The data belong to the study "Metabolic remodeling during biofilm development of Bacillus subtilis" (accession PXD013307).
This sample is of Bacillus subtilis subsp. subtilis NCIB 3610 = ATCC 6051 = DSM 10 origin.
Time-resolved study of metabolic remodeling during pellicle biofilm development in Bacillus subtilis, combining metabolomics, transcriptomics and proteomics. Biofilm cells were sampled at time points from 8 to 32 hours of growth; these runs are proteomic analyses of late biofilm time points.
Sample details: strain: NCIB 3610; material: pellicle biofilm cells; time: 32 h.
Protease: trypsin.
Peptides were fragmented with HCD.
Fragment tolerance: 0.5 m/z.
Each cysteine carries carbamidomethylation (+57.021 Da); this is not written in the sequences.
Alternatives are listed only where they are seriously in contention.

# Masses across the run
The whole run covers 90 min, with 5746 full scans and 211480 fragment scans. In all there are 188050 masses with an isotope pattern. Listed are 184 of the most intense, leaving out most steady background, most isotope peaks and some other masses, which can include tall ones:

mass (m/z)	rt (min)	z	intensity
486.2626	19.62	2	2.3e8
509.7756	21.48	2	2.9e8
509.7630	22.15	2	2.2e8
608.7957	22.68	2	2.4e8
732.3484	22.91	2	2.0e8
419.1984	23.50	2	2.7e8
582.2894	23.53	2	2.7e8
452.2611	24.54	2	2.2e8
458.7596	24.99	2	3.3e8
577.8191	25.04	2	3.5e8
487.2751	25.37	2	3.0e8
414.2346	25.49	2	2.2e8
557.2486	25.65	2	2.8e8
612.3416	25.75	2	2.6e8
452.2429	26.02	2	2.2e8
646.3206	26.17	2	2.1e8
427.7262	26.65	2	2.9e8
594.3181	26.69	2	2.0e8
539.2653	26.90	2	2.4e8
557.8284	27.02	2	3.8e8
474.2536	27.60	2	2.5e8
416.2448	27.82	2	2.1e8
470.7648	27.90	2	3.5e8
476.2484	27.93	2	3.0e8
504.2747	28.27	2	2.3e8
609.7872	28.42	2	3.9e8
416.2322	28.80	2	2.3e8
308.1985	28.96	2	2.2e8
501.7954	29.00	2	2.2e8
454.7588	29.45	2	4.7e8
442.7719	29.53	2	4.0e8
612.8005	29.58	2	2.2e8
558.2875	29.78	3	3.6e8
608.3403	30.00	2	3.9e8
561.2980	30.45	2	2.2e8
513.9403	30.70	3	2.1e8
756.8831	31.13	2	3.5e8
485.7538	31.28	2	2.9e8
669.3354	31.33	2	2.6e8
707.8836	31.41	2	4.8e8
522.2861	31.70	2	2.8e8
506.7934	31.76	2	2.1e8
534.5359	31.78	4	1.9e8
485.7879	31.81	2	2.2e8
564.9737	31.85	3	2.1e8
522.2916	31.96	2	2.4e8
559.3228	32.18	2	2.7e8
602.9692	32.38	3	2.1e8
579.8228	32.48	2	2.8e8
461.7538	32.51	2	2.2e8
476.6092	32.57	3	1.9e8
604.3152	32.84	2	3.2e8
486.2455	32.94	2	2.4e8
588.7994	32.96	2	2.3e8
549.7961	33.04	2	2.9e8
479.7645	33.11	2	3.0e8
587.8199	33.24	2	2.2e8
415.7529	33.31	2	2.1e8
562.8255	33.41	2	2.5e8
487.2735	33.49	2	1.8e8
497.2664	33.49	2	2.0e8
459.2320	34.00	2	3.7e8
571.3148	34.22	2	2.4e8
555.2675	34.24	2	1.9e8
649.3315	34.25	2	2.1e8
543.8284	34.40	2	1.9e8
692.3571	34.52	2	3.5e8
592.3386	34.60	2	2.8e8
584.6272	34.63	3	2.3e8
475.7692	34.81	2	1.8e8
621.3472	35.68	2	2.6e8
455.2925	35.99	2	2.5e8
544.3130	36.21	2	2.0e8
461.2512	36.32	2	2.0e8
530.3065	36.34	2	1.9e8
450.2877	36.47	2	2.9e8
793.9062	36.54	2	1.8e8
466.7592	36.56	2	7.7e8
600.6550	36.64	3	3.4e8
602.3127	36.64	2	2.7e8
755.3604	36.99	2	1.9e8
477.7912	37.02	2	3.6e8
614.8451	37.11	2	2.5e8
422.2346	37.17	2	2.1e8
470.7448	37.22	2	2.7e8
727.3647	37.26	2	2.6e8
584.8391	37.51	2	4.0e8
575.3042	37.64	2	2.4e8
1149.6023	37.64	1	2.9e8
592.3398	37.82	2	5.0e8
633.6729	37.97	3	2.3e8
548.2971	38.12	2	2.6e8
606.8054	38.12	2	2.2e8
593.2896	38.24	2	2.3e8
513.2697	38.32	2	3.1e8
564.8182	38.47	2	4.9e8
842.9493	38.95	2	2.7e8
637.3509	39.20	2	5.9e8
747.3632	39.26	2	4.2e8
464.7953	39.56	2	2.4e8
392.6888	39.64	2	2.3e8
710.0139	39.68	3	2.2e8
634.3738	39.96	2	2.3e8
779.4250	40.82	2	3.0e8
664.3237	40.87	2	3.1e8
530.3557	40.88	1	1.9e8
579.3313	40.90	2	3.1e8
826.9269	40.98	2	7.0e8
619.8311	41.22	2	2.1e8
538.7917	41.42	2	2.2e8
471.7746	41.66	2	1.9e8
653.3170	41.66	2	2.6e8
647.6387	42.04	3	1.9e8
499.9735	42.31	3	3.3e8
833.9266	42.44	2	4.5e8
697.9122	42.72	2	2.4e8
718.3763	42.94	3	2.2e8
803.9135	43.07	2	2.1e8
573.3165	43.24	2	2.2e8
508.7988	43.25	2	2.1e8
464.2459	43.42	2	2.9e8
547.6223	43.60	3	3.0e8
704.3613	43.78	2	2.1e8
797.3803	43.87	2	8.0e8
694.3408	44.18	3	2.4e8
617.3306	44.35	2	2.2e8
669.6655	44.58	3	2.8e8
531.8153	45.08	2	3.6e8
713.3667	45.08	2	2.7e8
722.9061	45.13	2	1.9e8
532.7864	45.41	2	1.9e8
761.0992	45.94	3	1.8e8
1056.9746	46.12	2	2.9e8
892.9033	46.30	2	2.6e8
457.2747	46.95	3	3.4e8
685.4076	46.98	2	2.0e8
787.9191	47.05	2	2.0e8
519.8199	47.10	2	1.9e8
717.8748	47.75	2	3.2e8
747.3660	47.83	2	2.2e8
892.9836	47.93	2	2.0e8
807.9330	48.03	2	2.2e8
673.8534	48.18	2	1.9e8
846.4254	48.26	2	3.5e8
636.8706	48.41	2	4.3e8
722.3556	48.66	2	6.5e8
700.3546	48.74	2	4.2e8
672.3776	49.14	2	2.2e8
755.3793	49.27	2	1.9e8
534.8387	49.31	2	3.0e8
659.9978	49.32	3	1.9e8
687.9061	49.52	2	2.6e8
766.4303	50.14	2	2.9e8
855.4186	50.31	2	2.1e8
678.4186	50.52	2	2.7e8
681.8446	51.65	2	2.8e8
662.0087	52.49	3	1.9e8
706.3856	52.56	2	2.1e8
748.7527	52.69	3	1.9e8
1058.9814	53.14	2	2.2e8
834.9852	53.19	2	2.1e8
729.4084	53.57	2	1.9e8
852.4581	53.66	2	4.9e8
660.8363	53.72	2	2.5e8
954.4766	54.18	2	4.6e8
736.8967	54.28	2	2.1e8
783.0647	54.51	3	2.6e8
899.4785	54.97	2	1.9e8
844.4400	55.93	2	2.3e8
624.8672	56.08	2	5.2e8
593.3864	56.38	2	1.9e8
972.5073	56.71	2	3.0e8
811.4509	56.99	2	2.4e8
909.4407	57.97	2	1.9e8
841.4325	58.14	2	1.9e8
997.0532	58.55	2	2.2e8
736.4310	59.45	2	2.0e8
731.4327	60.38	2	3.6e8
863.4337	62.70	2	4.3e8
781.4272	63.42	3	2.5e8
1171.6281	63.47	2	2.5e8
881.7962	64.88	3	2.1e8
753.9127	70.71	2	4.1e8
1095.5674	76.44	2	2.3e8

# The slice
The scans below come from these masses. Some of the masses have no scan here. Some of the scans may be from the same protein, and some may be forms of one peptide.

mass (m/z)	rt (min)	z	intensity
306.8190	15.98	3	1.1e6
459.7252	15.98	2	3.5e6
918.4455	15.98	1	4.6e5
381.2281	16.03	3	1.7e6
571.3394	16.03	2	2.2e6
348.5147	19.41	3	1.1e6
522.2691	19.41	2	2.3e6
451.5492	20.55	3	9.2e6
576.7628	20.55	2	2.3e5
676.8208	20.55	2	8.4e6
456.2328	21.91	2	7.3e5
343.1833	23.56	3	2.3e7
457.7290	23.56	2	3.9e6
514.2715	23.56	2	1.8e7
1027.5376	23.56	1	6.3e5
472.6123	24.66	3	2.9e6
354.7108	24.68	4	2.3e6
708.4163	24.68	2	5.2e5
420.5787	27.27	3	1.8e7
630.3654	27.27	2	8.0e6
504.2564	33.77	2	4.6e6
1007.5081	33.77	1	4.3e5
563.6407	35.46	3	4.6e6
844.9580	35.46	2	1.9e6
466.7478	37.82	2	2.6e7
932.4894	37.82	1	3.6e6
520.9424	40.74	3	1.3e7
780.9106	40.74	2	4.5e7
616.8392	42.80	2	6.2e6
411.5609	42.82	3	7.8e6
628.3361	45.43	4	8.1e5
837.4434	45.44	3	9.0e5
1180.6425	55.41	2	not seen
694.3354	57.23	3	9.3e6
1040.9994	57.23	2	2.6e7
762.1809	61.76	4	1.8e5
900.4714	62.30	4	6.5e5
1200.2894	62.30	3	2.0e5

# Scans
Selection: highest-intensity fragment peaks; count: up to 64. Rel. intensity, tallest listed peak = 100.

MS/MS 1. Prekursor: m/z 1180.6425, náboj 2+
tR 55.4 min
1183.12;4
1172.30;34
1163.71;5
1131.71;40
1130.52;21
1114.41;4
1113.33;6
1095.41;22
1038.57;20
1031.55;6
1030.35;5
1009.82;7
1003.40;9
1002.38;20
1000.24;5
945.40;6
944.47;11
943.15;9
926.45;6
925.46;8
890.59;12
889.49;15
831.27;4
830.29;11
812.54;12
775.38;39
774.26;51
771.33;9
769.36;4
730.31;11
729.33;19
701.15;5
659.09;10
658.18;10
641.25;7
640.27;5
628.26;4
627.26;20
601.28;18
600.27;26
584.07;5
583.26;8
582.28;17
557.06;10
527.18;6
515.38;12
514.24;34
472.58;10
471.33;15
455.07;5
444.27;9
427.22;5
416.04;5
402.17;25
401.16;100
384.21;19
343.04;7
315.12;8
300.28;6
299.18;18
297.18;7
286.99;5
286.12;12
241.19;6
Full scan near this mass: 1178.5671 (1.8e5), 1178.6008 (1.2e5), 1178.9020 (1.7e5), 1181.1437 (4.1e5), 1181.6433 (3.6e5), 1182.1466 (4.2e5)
Fragment annotation:
mz,ion
401.16,y3
514.24,y4
627.26,y5
774.26,y6
889.49,y7
1002.38,y8
1130.52,y9
286.12,b3
343.04,b4
471.33,b5
600.27,b6
729.33,b7
830.29,b8
1030.35,b10
1131.71,b11
384.21,y3-NH3
582.28,b6-H2O
812.54,b8-H2O
925.46,b9-H2O
315.12,a4
402.17,y3 iso1
515.38,y4 iso1
628.26,y5 iso1
730.31,b7 iso1
831.27,b8 iso1
1003.40,y8 iso1
Top hit: TAIGKEETLSTVQLDFLLPER (firm)
Source protein: Threonine--tRNA ligase 1 (thrS, P18255)

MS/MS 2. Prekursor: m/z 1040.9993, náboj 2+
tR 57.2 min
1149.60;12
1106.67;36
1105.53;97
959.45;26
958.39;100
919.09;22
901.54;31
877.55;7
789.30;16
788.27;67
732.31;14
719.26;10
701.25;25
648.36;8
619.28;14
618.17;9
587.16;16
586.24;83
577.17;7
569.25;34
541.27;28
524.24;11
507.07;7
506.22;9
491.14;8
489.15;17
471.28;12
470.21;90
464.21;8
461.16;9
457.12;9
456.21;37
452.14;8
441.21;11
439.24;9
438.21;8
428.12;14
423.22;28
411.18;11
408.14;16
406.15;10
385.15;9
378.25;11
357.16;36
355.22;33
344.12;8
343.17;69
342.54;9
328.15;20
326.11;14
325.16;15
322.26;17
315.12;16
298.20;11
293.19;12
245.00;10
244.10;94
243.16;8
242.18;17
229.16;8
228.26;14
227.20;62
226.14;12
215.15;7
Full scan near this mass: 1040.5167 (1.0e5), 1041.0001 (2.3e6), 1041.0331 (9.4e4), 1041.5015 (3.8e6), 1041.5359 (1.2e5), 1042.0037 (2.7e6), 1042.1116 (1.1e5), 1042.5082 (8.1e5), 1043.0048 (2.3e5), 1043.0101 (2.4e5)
Fragment annotation:
mz,ion
322.26,y2
423.22,y3
586.24,y4
701.25,y5
788.27,y6
901.54,y7
958.39,y8
1105.53,y9
227.20,b2
355.22,b3
470.21,b4
569.25,b5
732.31,b6
406.15,y3-NH3
452.14,b4-H2O
541.27,a5
471.28,b4 iso1
587.16,y4 iso1
789.30,y6 iso1
1106.67,y9 iso1
Top hit: LIQDVYEDFGLSDYTFR (firm)
Source protein: Threonine--tRNA ligase 1 (thrS, P18255)

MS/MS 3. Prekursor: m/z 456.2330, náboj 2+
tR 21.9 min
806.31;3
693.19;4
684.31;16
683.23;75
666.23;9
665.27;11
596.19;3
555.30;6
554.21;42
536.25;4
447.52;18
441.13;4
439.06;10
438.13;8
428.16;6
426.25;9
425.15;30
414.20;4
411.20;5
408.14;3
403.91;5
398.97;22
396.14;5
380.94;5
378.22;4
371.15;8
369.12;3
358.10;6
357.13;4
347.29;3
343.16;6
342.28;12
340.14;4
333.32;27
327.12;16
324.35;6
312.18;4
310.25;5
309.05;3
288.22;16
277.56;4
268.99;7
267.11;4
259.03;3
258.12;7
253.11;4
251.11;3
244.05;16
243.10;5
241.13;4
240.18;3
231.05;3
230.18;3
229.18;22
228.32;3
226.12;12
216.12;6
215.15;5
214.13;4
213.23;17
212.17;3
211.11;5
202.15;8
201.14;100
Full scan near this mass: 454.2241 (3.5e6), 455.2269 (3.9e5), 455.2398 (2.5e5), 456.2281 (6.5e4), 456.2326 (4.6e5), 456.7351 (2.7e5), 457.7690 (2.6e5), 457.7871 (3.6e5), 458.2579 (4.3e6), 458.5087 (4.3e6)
Fragment annotation:
mz,ion
288.22,y2
425.15,y3
554.21,y4
683.23,y5
342.28,y5^2+
398.97,y6^2+
229.18,b2
358.10,b3
408.14,y3-NH3
536.25,y4-H2O
665.27,y5-H2O
333.32,y5-H2O^2+
211.11,b2-H2O
340.14,b3-H2O
201.14,a2
596.19,a5
426.25,y3 iso1
555.30,y4 iso1
684.31,y5 iso1
Top hit: DLEEHLR (fair); or DIEEHLR (speculative)
Leucine and isoleucine cannot be told apart here.
Source protein: Threonine--tRNA ligase 1 (thrS, P18255)

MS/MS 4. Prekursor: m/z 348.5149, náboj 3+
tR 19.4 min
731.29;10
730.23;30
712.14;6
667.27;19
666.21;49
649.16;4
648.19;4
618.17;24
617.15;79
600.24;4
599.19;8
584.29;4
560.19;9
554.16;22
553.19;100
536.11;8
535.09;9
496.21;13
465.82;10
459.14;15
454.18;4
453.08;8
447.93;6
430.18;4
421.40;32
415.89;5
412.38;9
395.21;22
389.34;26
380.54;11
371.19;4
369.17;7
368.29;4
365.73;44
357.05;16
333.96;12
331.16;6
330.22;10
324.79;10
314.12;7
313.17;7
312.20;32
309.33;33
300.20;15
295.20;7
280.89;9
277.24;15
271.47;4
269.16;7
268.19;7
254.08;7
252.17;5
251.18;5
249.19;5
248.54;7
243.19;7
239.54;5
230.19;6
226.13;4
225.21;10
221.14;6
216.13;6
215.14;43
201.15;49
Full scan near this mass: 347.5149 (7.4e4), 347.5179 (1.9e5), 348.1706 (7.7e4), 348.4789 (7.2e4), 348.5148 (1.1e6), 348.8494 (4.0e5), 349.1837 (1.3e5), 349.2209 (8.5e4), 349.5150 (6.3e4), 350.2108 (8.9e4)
Fragment annotation:
mz,ion
312.20,y2
459.14,y3
560.19,y4
280.89,y4^2+
617.15,y5
309.33,y5^2+
730.23,y6
365.73,y6^2+
430.18,y7^2+
465.82,y8^2+
618.17,y5 iso1
731.29,y6 iso1
Top hit: IAELGTM(+15.99)HR (firm)
Source protein: Threonine--tRNA ligase 1 (thrS, P18255)

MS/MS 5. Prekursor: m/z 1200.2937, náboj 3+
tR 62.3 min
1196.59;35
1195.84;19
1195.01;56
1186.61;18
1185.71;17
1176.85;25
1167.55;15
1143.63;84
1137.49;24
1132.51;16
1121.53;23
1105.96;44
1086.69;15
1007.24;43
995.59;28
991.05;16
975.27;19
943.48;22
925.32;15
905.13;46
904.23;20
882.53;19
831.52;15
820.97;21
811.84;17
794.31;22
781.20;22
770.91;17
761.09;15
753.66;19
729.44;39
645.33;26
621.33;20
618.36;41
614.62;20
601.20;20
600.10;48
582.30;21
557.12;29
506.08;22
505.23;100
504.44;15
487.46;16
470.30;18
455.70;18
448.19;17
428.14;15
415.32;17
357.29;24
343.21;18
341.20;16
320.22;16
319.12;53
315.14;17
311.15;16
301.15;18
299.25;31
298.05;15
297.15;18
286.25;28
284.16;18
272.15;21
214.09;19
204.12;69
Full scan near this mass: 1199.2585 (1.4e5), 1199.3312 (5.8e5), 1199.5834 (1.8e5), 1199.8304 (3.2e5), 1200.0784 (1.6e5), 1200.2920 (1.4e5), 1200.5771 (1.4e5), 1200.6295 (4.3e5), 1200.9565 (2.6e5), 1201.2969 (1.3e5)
Compared with scan 1, this peptide measures about 1238.59 Da heavier. Shared peaks include scan 1's b3, b4, b6 and b7.
Fragment annotation:
mz,ion
204.12,y2
319.12,y3
448.19,y4
505.23,y5
618.36,y6
781.20,y7
882.53,y8
995.59,y9
1007.24,y17^2+
1121.53,y19^2+
286.25,b3
343.21,b4
600.10,b6
729.44,b7
943.48,b9
582.30,b6-H2O
301.15,y3-H2O or b6^2+
506.08,y5 iso1
601.20,b6 iso1
Top hit: TAIGKEETLSTVQLDFLLPERFDLTYIGEDGK (firm)
Source protein: Threonine--tRNA ligase 1 (thrS, P18255)

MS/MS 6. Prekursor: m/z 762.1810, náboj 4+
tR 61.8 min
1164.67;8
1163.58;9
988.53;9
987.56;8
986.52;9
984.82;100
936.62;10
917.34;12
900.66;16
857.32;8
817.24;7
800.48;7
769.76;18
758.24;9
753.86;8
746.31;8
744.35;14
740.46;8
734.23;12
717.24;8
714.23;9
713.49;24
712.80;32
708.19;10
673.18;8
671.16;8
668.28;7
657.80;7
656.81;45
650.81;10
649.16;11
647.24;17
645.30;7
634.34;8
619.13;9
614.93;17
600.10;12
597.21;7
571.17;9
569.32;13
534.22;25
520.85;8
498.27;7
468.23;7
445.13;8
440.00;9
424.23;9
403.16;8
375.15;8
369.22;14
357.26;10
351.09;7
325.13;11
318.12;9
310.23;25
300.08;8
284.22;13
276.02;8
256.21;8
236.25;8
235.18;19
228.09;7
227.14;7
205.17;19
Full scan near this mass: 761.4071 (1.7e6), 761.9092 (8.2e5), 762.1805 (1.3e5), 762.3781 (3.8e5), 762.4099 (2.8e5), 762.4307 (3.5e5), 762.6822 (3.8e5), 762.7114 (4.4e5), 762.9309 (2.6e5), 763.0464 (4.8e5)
Fragment annotation: none
Top hit: unidentified

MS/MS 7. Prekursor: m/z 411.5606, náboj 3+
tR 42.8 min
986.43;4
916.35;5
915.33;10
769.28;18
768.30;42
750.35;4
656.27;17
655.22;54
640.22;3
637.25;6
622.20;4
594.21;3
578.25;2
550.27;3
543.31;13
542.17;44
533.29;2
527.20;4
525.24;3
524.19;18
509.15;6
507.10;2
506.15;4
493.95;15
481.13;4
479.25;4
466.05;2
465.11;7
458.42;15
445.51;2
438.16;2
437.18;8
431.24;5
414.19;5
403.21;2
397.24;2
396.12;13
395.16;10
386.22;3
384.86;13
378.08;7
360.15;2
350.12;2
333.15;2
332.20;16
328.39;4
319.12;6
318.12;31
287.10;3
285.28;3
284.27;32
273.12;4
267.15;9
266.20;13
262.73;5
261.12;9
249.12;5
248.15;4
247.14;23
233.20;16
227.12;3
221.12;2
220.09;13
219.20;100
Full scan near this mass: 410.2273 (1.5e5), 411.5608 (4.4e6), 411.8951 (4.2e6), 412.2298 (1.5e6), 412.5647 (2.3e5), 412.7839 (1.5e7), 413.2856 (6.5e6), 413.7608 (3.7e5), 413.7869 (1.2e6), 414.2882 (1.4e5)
Fragment annotation:
mz,ion
284.27,y2
542.17,y4
655.22,y5
328.39,y5^2+
768.30,y6
384.86,y6^2+
915.33,y7
458.42,y7^2+
986.43,y8
493.95,y8^2+
247.14,b2
318.12,b3
465.11,b4
233.20,b4^2+
578.25,b5
266.20,y2-H2O
395.16,y3-H2O
396.12,y3-NH3
524.19,y4-H2O
219.20,a2 or y5^3+
397.24,y3-NH3 iso1
466.05,b4 iso1
656.27,y5 iso1
769.28,y6 iso1
916.35,y7 iso1
Top hit: FVAFLIEEHK (firm)
Source protein: Threonine--tRNA ligase 1 (thrS, P18255)

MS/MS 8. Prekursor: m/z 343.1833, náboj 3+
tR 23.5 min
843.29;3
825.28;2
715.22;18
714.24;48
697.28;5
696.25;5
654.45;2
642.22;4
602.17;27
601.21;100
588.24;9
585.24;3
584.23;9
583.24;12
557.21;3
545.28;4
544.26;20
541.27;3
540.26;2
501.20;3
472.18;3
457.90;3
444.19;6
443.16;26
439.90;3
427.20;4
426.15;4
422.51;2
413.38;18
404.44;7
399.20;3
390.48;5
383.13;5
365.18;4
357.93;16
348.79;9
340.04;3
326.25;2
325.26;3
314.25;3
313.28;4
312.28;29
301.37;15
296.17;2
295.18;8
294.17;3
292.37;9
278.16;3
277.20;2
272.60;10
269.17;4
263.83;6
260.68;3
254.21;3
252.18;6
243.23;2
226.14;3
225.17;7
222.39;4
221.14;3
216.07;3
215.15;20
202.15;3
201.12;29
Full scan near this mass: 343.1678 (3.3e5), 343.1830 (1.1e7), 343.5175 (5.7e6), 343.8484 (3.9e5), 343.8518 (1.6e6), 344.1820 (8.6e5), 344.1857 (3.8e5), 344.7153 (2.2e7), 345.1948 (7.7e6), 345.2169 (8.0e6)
Relative to scan 4, this peptide measures about 15.99 Da lighter. The peaks in common include that scan's y2. Moved by the same mass, divided by the ion's charge: scan 4's y3 to 443.16, y4 to 544.26, y4^2+ to 272.60, y5 to 601.21, y5^2+ to 301.37.
Fragment annotation:
mz,ion
312.28,y2
443.16,y3
544.26,y4
272.60,y4^2+
601.21,y5
301.37,y5^2+
201.12,y5^3+
714.24,y6
357.93,y6^2+
843.29,y7
294.17,y2-H2O
295.18,y2-NH3
426.15,y3-NH3
583.24,y5-H2O
348.79,y6-H2O^2+
413.38,y7-H2O^2+
444.19,y3 iso1
545.28,y4 iso1
602.17,y5 iso1
715.22,y6 iso1
Top hit: IAELGTMHR (firm)
Source protein: Threonine--tRNA ligase 1 (thrS, P18255)

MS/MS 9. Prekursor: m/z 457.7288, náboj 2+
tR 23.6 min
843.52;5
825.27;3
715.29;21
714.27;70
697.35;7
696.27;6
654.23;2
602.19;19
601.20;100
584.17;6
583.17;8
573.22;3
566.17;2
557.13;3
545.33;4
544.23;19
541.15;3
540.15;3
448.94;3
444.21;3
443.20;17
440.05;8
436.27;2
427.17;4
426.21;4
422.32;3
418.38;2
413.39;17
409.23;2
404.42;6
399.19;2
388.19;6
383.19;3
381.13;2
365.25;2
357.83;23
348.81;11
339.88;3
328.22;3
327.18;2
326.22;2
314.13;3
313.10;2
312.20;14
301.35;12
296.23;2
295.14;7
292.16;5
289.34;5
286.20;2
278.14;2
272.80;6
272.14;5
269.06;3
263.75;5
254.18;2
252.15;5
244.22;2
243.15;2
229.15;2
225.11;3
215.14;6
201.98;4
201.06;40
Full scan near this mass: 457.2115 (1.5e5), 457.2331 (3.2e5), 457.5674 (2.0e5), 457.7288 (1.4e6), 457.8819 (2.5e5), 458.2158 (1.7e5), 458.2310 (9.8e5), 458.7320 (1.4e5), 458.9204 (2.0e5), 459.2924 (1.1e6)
Against scan 8, this peptide measures about 113.09 Da lighter. The two peak together, so the shorter may have broken off the longer in the ion source. The peaks in common include that scan's y2, y3, y4, y5, y5^2+, y6 and y6^2+.
Fragment annotation:
mz,ion
312.20,y2
443.20,y3
544.23,y4
601.20,y5
301.35,y5^2+
714.27,y6
357.83,y6^2+
201.06,b2
314.13,b3
295.14,y2-NH3
426.21,y3-NH3
583.17,y5-H2O
696.27,y6-H2O
697.35,y6-NH3
348.81,y6-H2O^2+
413.39,y7-H2O^2+
286.20,a3
545.33,y4 iso1
602.19,y5 iso1
715.29,y6 iso1
Top hit: AELGTMHR (firm)
Source protein: Threonine--tRNA ligase 1 (thrS, P18255)

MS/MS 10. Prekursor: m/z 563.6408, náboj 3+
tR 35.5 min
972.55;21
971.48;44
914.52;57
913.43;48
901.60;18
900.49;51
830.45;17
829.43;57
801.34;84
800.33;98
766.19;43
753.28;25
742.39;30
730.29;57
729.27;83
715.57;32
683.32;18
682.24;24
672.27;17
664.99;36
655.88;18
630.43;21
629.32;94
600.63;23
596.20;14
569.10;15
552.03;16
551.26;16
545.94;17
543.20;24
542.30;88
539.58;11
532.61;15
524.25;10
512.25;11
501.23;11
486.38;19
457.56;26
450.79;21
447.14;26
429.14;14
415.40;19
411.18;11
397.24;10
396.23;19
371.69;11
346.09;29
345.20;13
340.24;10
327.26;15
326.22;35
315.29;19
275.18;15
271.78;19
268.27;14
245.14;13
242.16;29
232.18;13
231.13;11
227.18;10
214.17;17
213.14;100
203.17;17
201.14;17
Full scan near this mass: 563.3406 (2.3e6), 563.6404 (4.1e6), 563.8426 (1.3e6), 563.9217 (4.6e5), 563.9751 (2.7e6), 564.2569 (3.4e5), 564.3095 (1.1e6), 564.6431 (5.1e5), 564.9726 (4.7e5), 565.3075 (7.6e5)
Fragment annotation:
mz,ion
275.18,y2
542.30,y5
629.32,y6
315.29,y6^2+
742.39,y7
371.69,y7^2+
829.43,y8
415.40,y8^2+
900.49,y9
450.79,y9^2+
971.48,y10
486.38,y10^2+
600.63,y12^2+
664.99,y13^2+
715.57,y14^2+
766.19,y15^2+
524.25,y5-H2O
543.20,y5 iso1
630.43,y6 iso1
830.45,y8 iso1
901.60,y9 iso1
972.55,y10 iso1
Top hit: GTTTEDIAASISPGLKK (firm)
Source protein: Threonine--tRNA ligase 1 (thrS, P18255)

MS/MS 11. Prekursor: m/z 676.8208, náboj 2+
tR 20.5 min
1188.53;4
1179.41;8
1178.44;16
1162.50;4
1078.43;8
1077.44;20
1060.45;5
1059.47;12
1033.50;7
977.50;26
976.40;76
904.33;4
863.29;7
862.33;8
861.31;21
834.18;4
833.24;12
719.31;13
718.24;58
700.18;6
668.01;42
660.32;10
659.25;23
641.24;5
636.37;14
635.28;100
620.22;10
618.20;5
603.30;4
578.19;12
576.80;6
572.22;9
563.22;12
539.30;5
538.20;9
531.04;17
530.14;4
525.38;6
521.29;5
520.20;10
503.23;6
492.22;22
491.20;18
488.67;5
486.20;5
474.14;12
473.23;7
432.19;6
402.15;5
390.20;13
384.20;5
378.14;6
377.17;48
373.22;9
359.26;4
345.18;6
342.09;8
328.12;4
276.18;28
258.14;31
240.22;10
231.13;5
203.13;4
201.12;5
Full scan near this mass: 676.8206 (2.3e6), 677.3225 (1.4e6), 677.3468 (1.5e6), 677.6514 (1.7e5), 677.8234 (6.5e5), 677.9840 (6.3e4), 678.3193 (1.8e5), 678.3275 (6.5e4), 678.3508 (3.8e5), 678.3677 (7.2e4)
Fragment annotation:
mz,ion
276.18,y2
377.17,y3
492.22,y4
718.24,y6
833.24,y7
576.80,y9^2+
620.22,y10^2+
201.12,b2
520.20,b4
635.28,b5
861.31,b7
976.40,b8
1077.44,b9
258.14,y2-H2O
474.14,y4-H2O
603.30,y5-H2O
700.18,y6-H2O
486.20,y8-H2O^2+
503.23,b4-NH3
618.20,b5-NH3
1059.47,b9-H2O
1188.53,b10-H2O
668.01,parent-H2O^2+
378.14,y3 iso1
636.37,b5 iso1
719.31,y6 iso1
834.18,y7 iso1
862.33,b7 iso1
977.50,b8 iso1
1078.43,b9 iso1
Top hit: LSYRDPEDTEK (firm)
Source protein: Threonine--tRNA ligase 1 (thrS, P18255)

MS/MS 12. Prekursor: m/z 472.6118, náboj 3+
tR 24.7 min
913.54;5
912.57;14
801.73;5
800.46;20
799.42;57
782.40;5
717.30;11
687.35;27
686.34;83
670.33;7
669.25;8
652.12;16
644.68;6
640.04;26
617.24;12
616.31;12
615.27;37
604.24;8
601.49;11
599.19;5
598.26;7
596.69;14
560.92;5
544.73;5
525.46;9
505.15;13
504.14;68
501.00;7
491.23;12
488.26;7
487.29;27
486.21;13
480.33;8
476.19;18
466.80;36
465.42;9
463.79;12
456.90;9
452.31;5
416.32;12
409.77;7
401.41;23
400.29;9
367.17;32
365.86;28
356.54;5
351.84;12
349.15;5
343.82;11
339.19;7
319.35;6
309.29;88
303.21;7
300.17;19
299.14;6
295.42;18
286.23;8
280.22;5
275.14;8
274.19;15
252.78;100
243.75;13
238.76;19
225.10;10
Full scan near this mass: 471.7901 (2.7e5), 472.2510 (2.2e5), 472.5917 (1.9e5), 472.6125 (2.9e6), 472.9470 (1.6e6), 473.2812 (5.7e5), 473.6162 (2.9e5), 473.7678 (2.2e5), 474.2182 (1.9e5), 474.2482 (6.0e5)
Fragment annotation:
mz,ion
303.21,y2
416.32,y3
487.29,y4
615.27,y5
686.34,y6
343.82,y6^2+
799.42,y7
400.29,y7^2+
912.57,y8
456.90,y8^2+
525.46,y9^2+
560.92,y10^2+
640.04,y12^2+
225.10,b2
367.17,b4
504.14,b5
252.78,b5^2+
617.24,b6
309.29,b6^2+
365.86,b7^2+
401.41,b8^2+
465.42,b9^2+
598.26,y5-NH3
782.40,y7-NH3
349.15,b4-H2O
486.21,b5-H2O
300.17,b6-H2O^2+
476.19,a5
466.80,parent-H2O^3+
488.26,y4 iso1
505.15,b5 iso1
616.31,y5 iso1
687.35,y6 iso1
800.46,y7 iso1
913.54,y8 iso1
Top hit: HSAAHLLAQAIKR (firm)
Source protein: Threonine--tRNA ligase 1 (thrS, P18255)

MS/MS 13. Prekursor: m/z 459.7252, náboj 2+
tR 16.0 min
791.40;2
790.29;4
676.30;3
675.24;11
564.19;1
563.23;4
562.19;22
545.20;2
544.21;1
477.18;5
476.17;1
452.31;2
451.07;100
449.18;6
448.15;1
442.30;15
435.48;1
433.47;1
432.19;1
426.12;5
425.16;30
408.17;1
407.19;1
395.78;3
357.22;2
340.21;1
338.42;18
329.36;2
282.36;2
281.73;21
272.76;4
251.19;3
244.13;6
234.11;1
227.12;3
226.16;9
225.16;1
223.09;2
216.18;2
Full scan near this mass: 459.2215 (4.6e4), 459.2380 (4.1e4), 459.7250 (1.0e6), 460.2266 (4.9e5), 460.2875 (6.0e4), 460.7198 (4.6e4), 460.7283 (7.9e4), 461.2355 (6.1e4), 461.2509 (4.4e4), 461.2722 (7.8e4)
Fragment annotation:
mz,ion
425.16,y3
562.19,y4
281.73,y4^2+
675.24,y5
790.29,y6
395.78,y6^2+
244.13,b2
357.22,b3
272.76,y4-H2O^2+
226.16,b2-H2O
477.18,b4-NH3
338.42,y5^2+ or y2
451.07,parent-H2O^2+
426.12,y3 iso1
676.30,y5 iso1
791.40,y6 iso1
Top hit: QDIHSYR (firm)
Source protein: Threonine--tRNA ligase 1 (thrS, P18255)

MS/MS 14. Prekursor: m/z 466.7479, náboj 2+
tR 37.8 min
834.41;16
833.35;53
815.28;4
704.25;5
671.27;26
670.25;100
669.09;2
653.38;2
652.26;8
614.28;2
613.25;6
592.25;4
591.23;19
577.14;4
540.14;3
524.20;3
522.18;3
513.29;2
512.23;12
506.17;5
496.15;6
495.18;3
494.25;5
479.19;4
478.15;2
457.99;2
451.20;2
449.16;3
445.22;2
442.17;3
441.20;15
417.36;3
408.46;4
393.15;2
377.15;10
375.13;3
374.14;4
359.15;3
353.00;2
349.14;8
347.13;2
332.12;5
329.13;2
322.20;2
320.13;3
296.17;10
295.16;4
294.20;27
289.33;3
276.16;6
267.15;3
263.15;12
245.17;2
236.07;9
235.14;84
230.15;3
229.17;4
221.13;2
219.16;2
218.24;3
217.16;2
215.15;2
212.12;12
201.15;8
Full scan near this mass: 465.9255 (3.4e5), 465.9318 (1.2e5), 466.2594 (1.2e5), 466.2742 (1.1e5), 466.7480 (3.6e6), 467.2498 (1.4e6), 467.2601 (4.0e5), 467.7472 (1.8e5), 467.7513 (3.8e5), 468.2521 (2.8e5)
Fragment annotation:
mz,ion
294.20,y2
441.20,y3
512.23,y4
613.25,y5
670.25,y6
833.35,y7
263.15,b2
320.13,b3
276.16,y2-H2O
652.26,y6-H2O
245.17,b2-H2O
235.14,a2
442.17,y3 iso1
513.29,y4 iso1
614.28,y5 iso1
653.38,y6-H2O iso1
671.27,y6 iso1
834.41,y7 iso1
Top hit: VYGTAFFK (firm)
Source protein: Threonine--tRNA ligase 1 (thrS, P18255)

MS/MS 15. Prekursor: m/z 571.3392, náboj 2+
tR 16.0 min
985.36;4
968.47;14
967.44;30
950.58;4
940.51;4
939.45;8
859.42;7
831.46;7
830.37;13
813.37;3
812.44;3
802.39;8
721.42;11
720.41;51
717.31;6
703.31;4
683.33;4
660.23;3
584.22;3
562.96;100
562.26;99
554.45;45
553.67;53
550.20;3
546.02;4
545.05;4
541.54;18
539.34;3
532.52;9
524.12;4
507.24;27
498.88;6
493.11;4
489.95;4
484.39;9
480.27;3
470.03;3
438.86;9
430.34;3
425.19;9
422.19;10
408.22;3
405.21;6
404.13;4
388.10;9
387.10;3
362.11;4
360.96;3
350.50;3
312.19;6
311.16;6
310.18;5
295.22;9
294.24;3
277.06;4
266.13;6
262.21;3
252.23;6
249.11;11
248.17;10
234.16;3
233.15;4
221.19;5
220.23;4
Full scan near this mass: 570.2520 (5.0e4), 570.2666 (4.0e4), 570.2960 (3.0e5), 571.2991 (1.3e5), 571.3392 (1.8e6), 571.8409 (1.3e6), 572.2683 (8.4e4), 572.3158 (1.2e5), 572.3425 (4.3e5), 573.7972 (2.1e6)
Fragment annotation:
mz,ion
425.19,y3
720.41,y6
438.86,y7^2+
266.13,b2
422.19,b3
717.31,b6
830.37,b7
967.44,b8
484.39,b8^2+
408.22,y3-NH3
703.31,y6-NH3
859.42,y7-NH3
248.17,b2-H2O
249.11,b2-NH3
404.13,b3-H2O
405.21,b3-NH3
812.44,b7-H2O
802.39,a7
939.45,a8
507.24,y4-NH3 or y8^2+
562.26,parent-H2O^2+
721.42,y6 iso1
831.46,b7 iso1
968.47,b8 iso1
Top hit: QHRPVVIHR (firm)
Source protein: Threonine--tRNA ligase 1 (thrS, P18255)

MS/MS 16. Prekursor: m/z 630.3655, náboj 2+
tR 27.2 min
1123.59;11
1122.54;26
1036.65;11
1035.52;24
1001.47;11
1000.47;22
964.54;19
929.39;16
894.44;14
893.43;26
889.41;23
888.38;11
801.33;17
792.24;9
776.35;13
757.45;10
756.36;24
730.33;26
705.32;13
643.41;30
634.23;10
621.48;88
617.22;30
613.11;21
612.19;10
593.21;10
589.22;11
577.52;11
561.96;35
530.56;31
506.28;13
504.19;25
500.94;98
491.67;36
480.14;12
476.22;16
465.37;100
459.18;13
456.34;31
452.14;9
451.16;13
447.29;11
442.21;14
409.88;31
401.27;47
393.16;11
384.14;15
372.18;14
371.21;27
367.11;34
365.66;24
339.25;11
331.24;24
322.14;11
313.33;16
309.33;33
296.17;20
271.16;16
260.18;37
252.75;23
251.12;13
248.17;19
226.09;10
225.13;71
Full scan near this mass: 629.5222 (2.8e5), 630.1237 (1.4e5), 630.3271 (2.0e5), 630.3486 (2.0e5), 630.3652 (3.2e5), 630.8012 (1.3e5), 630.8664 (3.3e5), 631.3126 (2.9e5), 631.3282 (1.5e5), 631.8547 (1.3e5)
Against scan 12, this peptide measures about 156.10 Da lighter. The peaks in common include that scan's b2, b4, b5, b6, b6^2+, b8^2+ and b9^2+. Shifted by that mass: that scan's y3 to 260.18 (y2 here), y4 to 331.24 (y3 here), y5 to 459.18 (y4 here), y6 to 530.56 (y5 here), y7 to 643.41 (y6 here).
Fragment annotation:
mz,ion
260.18,y2
331.24,y3
459.18,y4
530.56,y5
643.41,y6
322.14,y6^2+
756.36,y7
893.43,y8
447.29,y8^2+
964.54,y9
1035.52,y10
1122.54,y11
561.96,y11^2+
225.13,b2
296.17,b3
367.11,b4
504.19,b5
617.22,b6
309.33,b6^2+
730.33,b7
801.33,b8
401.27,b8^2+
929.39,b9
465.37,b9^2+
1000.47,b10
500.94,b10^2+
442.21,y4-NH3
339.25,a4
476.22,a5
621.48,parent-H2O^2+
757.45,y7 iso1
894.44,y8 iso1
1001.47,b10 iso1
1036.65,y10 iso1
1123.59,y11 iso1
Top hit: HSAAHLLAQAIK (firm)
Source protein: Threonine--tRNA ligase 1 (thrS, P18255)

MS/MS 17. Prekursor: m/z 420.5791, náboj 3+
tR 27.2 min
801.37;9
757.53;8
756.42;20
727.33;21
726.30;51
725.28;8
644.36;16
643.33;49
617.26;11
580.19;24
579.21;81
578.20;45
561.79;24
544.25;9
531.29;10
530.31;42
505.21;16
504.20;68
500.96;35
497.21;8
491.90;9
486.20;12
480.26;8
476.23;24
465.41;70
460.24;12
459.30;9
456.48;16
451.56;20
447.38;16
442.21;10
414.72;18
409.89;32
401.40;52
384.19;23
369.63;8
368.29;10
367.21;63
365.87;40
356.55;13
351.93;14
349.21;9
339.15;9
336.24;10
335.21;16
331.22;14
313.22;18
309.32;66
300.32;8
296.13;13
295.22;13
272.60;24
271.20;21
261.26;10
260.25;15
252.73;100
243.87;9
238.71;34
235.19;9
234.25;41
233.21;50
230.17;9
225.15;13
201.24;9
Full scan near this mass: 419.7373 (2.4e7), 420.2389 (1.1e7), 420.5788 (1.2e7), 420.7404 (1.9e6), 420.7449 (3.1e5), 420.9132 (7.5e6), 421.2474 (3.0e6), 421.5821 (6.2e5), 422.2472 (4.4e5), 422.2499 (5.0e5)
Same neutral mass as scan 16, in a different charge state and at about the same time. Recurring here: scan 16's y2, y3, y4, y5, y6, y7, y8^2+ and y11^2+.
Fragment annotation:
mz,ion
260.25,y2
331.22,y3
459.30,y4
530.31,y5
643.33,y6
756.42,y7
447.38,y8^2+
561.79,y11^2+
225.15,b2
367.21,b4
504.20,b5
252.73,b5^2+
617.26,b6
309.32,b6^2+
365.87,b7^2+
801.37,b8
401.40,b8^2+
465.41,b9^2+
500.96,b10^2+
442.21,y4-NH3
349.21,b4-H2O
486.20,b5-H2O
414.72,parent-H2O^3+
368.29,b4 iso1
505.21,b5 iso1
531.29,y5 iso1
644.36,y6 iso1
757.53,y7 iso1
Top hit: HSAAHLLAQAIK (firm)
Source protein: Threonine--tRNA ligase 1 (thrS, P18255)

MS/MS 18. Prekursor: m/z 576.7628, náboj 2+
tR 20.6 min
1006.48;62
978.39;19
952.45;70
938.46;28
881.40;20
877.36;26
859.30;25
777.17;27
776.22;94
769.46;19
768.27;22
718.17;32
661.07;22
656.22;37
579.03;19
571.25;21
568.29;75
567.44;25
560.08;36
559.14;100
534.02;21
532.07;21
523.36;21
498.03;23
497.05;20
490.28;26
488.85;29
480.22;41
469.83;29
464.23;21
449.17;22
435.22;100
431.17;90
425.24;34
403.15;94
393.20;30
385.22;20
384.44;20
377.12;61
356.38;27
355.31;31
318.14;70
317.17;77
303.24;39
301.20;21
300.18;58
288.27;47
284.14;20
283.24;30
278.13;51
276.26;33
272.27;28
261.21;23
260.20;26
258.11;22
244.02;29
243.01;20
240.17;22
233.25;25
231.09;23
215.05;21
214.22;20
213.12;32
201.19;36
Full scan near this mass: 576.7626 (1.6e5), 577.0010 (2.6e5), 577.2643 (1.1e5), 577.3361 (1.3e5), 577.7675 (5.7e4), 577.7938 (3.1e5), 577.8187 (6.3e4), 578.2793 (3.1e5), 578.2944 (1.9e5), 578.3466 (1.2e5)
Against scan 11, the neutral mass is about 200.12 Da lighter. The two peak together, so the shorter may have broken off the longer in the ion source. Shared peaks include that scan's y2, y3 and y6. Moved by the same mass: that scan's b5 to 435.22 (b3 here), b7 to 661.07 (b5 here), b8 to 776.22 (b6 here), b9 to 877.36 (b7 here).
Fragment annotation:
mz,ion
276.26,y2
377.12,y3
718.17,y6
435.22,b3
532.07,b4
661.07,b5
776.22,b6
877.36,b7
1006.48,b8
859.30,b7-H2O
777.17,b6 iso1
Top hit: YRDPEDTEK (firm)
Source protein: Threonine--tRNA ligase 1 (thrS, P18255)

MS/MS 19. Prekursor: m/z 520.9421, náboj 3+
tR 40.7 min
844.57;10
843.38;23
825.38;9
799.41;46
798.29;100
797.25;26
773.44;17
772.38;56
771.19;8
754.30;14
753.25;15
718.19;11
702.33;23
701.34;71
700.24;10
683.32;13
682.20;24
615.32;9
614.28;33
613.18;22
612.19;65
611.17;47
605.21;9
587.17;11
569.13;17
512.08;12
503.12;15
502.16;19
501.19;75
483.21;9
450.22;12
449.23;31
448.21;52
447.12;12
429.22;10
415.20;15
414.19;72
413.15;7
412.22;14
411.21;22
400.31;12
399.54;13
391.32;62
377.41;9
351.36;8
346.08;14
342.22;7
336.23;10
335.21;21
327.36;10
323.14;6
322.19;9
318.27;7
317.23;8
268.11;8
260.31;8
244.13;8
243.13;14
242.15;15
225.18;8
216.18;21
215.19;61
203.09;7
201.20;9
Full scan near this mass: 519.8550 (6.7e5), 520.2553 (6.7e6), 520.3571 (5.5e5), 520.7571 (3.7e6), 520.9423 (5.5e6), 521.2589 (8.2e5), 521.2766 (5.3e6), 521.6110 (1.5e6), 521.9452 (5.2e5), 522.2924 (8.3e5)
Relative to scan 10, this peptide measures about 128.10 Da lighter. Shifted by that mass, divided by the ion's charge: that scan's y5 to 414.19 (y4 here), y6 to 501.19 (y5 here), y7 to 614.28 (y6 here), y8 to 701.34 (y7 here), y8^2+ to 351.36 (y7^2+ here).
Fragment annotation:
mz,ion
260.31,y2
317.23,y3
414.19,y4
501.19,y5
614.28,y6
701.34,y7
351.36,y7^2+
772.38,y8
843.38,y9
605.21,b6
718.19,b7
483.21,y5-H2O
587.17,b6-H2O
700.24,b7-H2O
771.19,b8-H2O
415.20,y4 iso1
502.16,y5 iso1
615.32,y6 iso1
702.33,y7 iso1
773.44,y8 iso1
844.57,y9 iso1
Top hit: GTTTEDIAASISPGLK (firm)
Source protein: Threonine--tRNA ligase 1 (thrS, P18255)

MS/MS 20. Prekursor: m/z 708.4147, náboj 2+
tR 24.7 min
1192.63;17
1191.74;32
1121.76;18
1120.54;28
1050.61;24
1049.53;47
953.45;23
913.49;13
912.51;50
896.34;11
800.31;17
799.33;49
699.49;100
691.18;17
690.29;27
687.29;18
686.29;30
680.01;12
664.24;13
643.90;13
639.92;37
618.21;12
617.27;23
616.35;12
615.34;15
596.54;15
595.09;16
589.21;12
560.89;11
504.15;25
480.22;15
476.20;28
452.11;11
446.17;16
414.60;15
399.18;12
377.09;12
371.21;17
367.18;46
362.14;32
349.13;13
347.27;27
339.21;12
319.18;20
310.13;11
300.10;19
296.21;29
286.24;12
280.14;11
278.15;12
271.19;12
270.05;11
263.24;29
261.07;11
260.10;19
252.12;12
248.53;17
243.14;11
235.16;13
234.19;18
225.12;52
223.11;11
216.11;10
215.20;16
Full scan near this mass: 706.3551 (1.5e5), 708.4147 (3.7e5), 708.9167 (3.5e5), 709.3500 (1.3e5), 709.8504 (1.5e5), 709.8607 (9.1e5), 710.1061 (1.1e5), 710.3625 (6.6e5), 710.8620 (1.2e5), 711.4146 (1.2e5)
Same neutral mass as scan 12, in a different charge state and at about the same time. Shared peaks include scan 12's b5, b6, y5, y6, y7, y8, y10^2+ and y12^2+.
Fragment annotation:
mz,ion
615.34,y5
686.29,y6
799.33,y7
912.51,y8
1049.53,y9
1120.54,y10
560.89,y10^2+
1191.74,y11
596.54,y11^2+
639.92,y12^2+
225.12,b2
296.21,b3
367.18,b4
504.15,b5
617.27,b6
399.18,y3-NH3
278.15,b3-H2O
349.13,b4-H2O
339.21,a4
476.20,a5
699.49,parent-H2O^2+
618.21,b6 iso1
800.31,y7 iso1
913.49,y8 iso1
1050.61,y9 iso1
1192.63,y11 iso1
Top hit: HSAAHLLAQAIKR (firm)
Source protein: Threonine--tRNA ligase 1 (thrS, P18255)

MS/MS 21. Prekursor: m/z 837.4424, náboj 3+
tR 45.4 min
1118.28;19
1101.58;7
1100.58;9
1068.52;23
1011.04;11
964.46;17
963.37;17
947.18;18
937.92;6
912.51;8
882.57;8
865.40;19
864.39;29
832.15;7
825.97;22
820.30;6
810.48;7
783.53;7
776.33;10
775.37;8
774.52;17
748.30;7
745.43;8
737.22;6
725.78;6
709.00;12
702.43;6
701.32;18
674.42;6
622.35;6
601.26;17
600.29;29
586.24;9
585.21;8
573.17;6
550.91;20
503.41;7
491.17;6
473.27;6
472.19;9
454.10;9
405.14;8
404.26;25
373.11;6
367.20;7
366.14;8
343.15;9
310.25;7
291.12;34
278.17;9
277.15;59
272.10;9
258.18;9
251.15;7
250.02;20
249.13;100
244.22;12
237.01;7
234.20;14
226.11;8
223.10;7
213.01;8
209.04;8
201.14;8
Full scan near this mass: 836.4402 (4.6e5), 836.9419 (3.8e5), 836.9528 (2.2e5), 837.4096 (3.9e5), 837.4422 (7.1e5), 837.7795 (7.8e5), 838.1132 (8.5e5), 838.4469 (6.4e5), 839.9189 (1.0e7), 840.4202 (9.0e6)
Fragment annotation:
mz,ion
234.20,y2
291.12,y3
404.26,y4
503.41,y5
600.29,y6
701.32,y7
864.39,y8
963.37,y9
1100.58,y10
1011.04,y18^2+
1068.52,y19^2+
745.43,y20^3+
277.15,b2
491.17,b4
310.25,b5^2+
748.30,b6
774.52,b13^2+
249.13,a2
405.14,y4 iso1
702.43,y7 iso1
865.40,y8 iso1
Top hit: YIVDKEISLGYEHVYTPVLGSK (firm)
Source protein: Threonine--tRNA ligase 1 (thrS, P18255)

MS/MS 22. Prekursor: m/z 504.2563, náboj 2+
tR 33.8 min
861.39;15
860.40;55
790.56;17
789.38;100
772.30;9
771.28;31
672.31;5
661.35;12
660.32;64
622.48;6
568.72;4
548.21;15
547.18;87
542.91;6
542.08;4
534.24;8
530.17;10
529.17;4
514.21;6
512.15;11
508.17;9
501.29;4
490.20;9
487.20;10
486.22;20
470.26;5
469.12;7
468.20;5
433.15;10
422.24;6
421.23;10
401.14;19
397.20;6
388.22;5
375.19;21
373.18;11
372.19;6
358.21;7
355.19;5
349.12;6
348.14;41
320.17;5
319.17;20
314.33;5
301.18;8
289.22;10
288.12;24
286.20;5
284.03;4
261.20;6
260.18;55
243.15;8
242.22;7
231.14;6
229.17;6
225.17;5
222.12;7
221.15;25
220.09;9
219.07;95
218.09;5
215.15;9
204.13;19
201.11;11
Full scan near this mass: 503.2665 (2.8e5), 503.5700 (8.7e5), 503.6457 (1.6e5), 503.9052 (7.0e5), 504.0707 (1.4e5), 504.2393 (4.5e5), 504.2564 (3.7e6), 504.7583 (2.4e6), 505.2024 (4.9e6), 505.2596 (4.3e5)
Fragment annotation:
mz,ion
260.18,y2
375.19,y3
490.20,y4
547.18,y5
660.32,y6
789.38,y7
860.40,y8
219.07,b2
348.14,b3
861.39,b8
242.22,y2-H2O
243.15,y2-NH3
358.21,y3-NH3
529.17,y5-H2O
530.17,y5-NH3
201.11,b2-H2O
548.21,y5 iso1
661.35,y6 iso1
790.56,y7 iso1
Top hit: FAEIGDDLK (firm)
Source protein: Threonine--tRNA ligase 1 (thrS, P18255)

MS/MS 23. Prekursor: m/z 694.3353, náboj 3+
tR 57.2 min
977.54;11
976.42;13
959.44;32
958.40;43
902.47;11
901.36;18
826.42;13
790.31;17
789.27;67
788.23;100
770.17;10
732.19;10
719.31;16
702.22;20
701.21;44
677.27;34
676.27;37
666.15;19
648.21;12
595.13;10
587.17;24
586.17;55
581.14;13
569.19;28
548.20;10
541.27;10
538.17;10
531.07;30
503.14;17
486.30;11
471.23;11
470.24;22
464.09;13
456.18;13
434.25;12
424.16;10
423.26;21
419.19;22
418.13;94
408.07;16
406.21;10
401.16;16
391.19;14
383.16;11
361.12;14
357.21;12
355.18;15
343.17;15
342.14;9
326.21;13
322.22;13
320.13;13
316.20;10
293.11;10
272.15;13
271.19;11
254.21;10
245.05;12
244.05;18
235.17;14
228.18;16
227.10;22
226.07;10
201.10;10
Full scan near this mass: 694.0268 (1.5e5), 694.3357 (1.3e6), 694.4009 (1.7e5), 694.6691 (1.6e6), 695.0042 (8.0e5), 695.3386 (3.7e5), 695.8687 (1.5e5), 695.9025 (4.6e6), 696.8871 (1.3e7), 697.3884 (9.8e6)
The same neutral mass as scan 2, in a different charge state and at about the same time. The peaks in common include scan 2's b6, y2, y3, y4, y5, y6, y7 and y8.
Fragment annotation:
mz,ion
322.22,y2
423.26,y3
586.17,y4
701.21,y5
788.23,y6
901.36,y7
958.40,y8
227.10,b2
355.18,b3
470.24,b4
732.19,b6
976.42,b8
569.19,b5 or y4-NH3
587.17,y4 iso1
702.22,y5 iso1
902.47,y7 iso1
959.44,y8 iso1
977.54,b8 iso1
Top hit: LIQDVYEDFGLSDYTFR (firm)
Source protein: Threonine--tRNA ligase 1 (thrS, P18255)

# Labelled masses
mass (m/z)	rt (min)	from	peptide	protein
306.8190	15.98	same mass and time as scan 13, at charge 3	QDIHSYR	thrS
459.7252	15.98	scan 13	QDIHSYR	thrS
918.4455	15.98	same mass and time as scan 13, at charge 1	QDIHSYR	thrS
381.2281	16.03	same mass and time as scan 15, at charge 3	QHRPVVIHR	thrS
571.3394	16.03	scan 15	QHRPVVIHR	thrS
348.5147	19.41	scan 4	IAELGTM(+15.99)HR	thrS
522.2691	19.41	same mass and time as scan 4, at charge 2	IAELGTM(+15.99)HR	thrS
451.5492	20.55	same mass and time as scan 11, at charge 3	LSYRDPEDTEK	thrS
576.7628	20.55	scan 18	YRDPEDTEK	thrS
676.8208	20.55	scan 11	LSYRDPEDTEK	thrS
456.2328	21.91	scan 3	DLEEHLR (I or L uncertain)	thrS
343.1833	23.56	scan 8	IAELGTMHR	thrS
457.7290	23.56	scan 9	AELGTMHR	thrS
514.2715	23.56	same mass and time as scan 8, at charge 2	IAELGTMHR	thrS
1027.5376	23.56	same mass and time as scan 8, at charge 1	IAELGTMHR	thrS
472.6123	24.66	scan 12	HSAAHLLAQAIKR	thrS
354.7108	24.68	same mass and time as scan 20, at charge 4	HSAAHLLAQAIKR	thrS
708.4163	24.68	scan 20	HSAAHLLAQAIKR	thrS
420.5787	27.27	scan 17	HSAAHLLAQAIK	thrS
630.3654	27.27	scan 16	HSAAHLLAQAIK	thrS
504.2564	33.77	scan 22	FAEIGDDLK	thrS
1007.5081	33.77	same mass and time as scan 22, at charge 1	FAEIGDDLK	thrS
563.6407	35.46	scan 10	GTTTEDIAASISPGLKK	thrS
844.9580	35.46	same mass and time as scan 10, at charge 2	GTTTEDIAASISPGLKK	thrS
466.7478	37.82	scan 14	VYGTAFFK	thrS
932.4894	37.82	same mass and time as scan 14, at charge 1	VYGTAFFK	thrS
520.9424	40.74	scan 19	GTTTEDIAASISPGLK	thrS
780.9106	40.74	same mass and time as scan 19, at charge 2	GTTTEDIAASISPGLK	thrS
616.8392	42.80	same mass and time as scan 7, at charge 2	FVAFLIEEHK	thrS
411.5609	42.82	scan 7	FVAFLIEEHK	thrS
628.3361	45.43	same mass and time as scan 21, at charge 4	YIVDKEISLGYEHVYTPVLGSK	thrS
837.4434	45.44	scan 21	YIVDKEISLGYEHVYTPVLGSK	thrS
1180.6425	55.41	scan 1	TAIGKEETLSTVQLDFLLPER	thrS
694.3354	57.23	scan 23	LIQDVYEDFGLSDYTFR	thrS
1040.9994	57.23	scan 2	LIQDVYEDFGLSDYTFR	thrS
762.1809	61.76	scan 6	unknown	-
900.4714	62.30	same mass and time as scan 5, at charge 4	TAIGKEETLSTVQLDFLLPERFDLTYIGEDGK	thrS
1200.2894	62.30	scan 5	TAIGKEETLSTVQLDFLLPERFDLTYIGEDGK	thrS

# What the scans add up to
- Scans 1, 2, 3, 4, 5, 7, 8, 9, 10, 11, 12, 13, 14, 15, 16, 17, 18, 19, 20, 21, 22 and 23: 18 peptides of Threonine--tRNA ligase 1 (thrS, P18255). These scans cover residues 20-36, 76-88, 151-159, 220-227, 230-236, 283-304, 347-353, 359-367, 407-434, 480-520 and 529-538 of its 643 residues.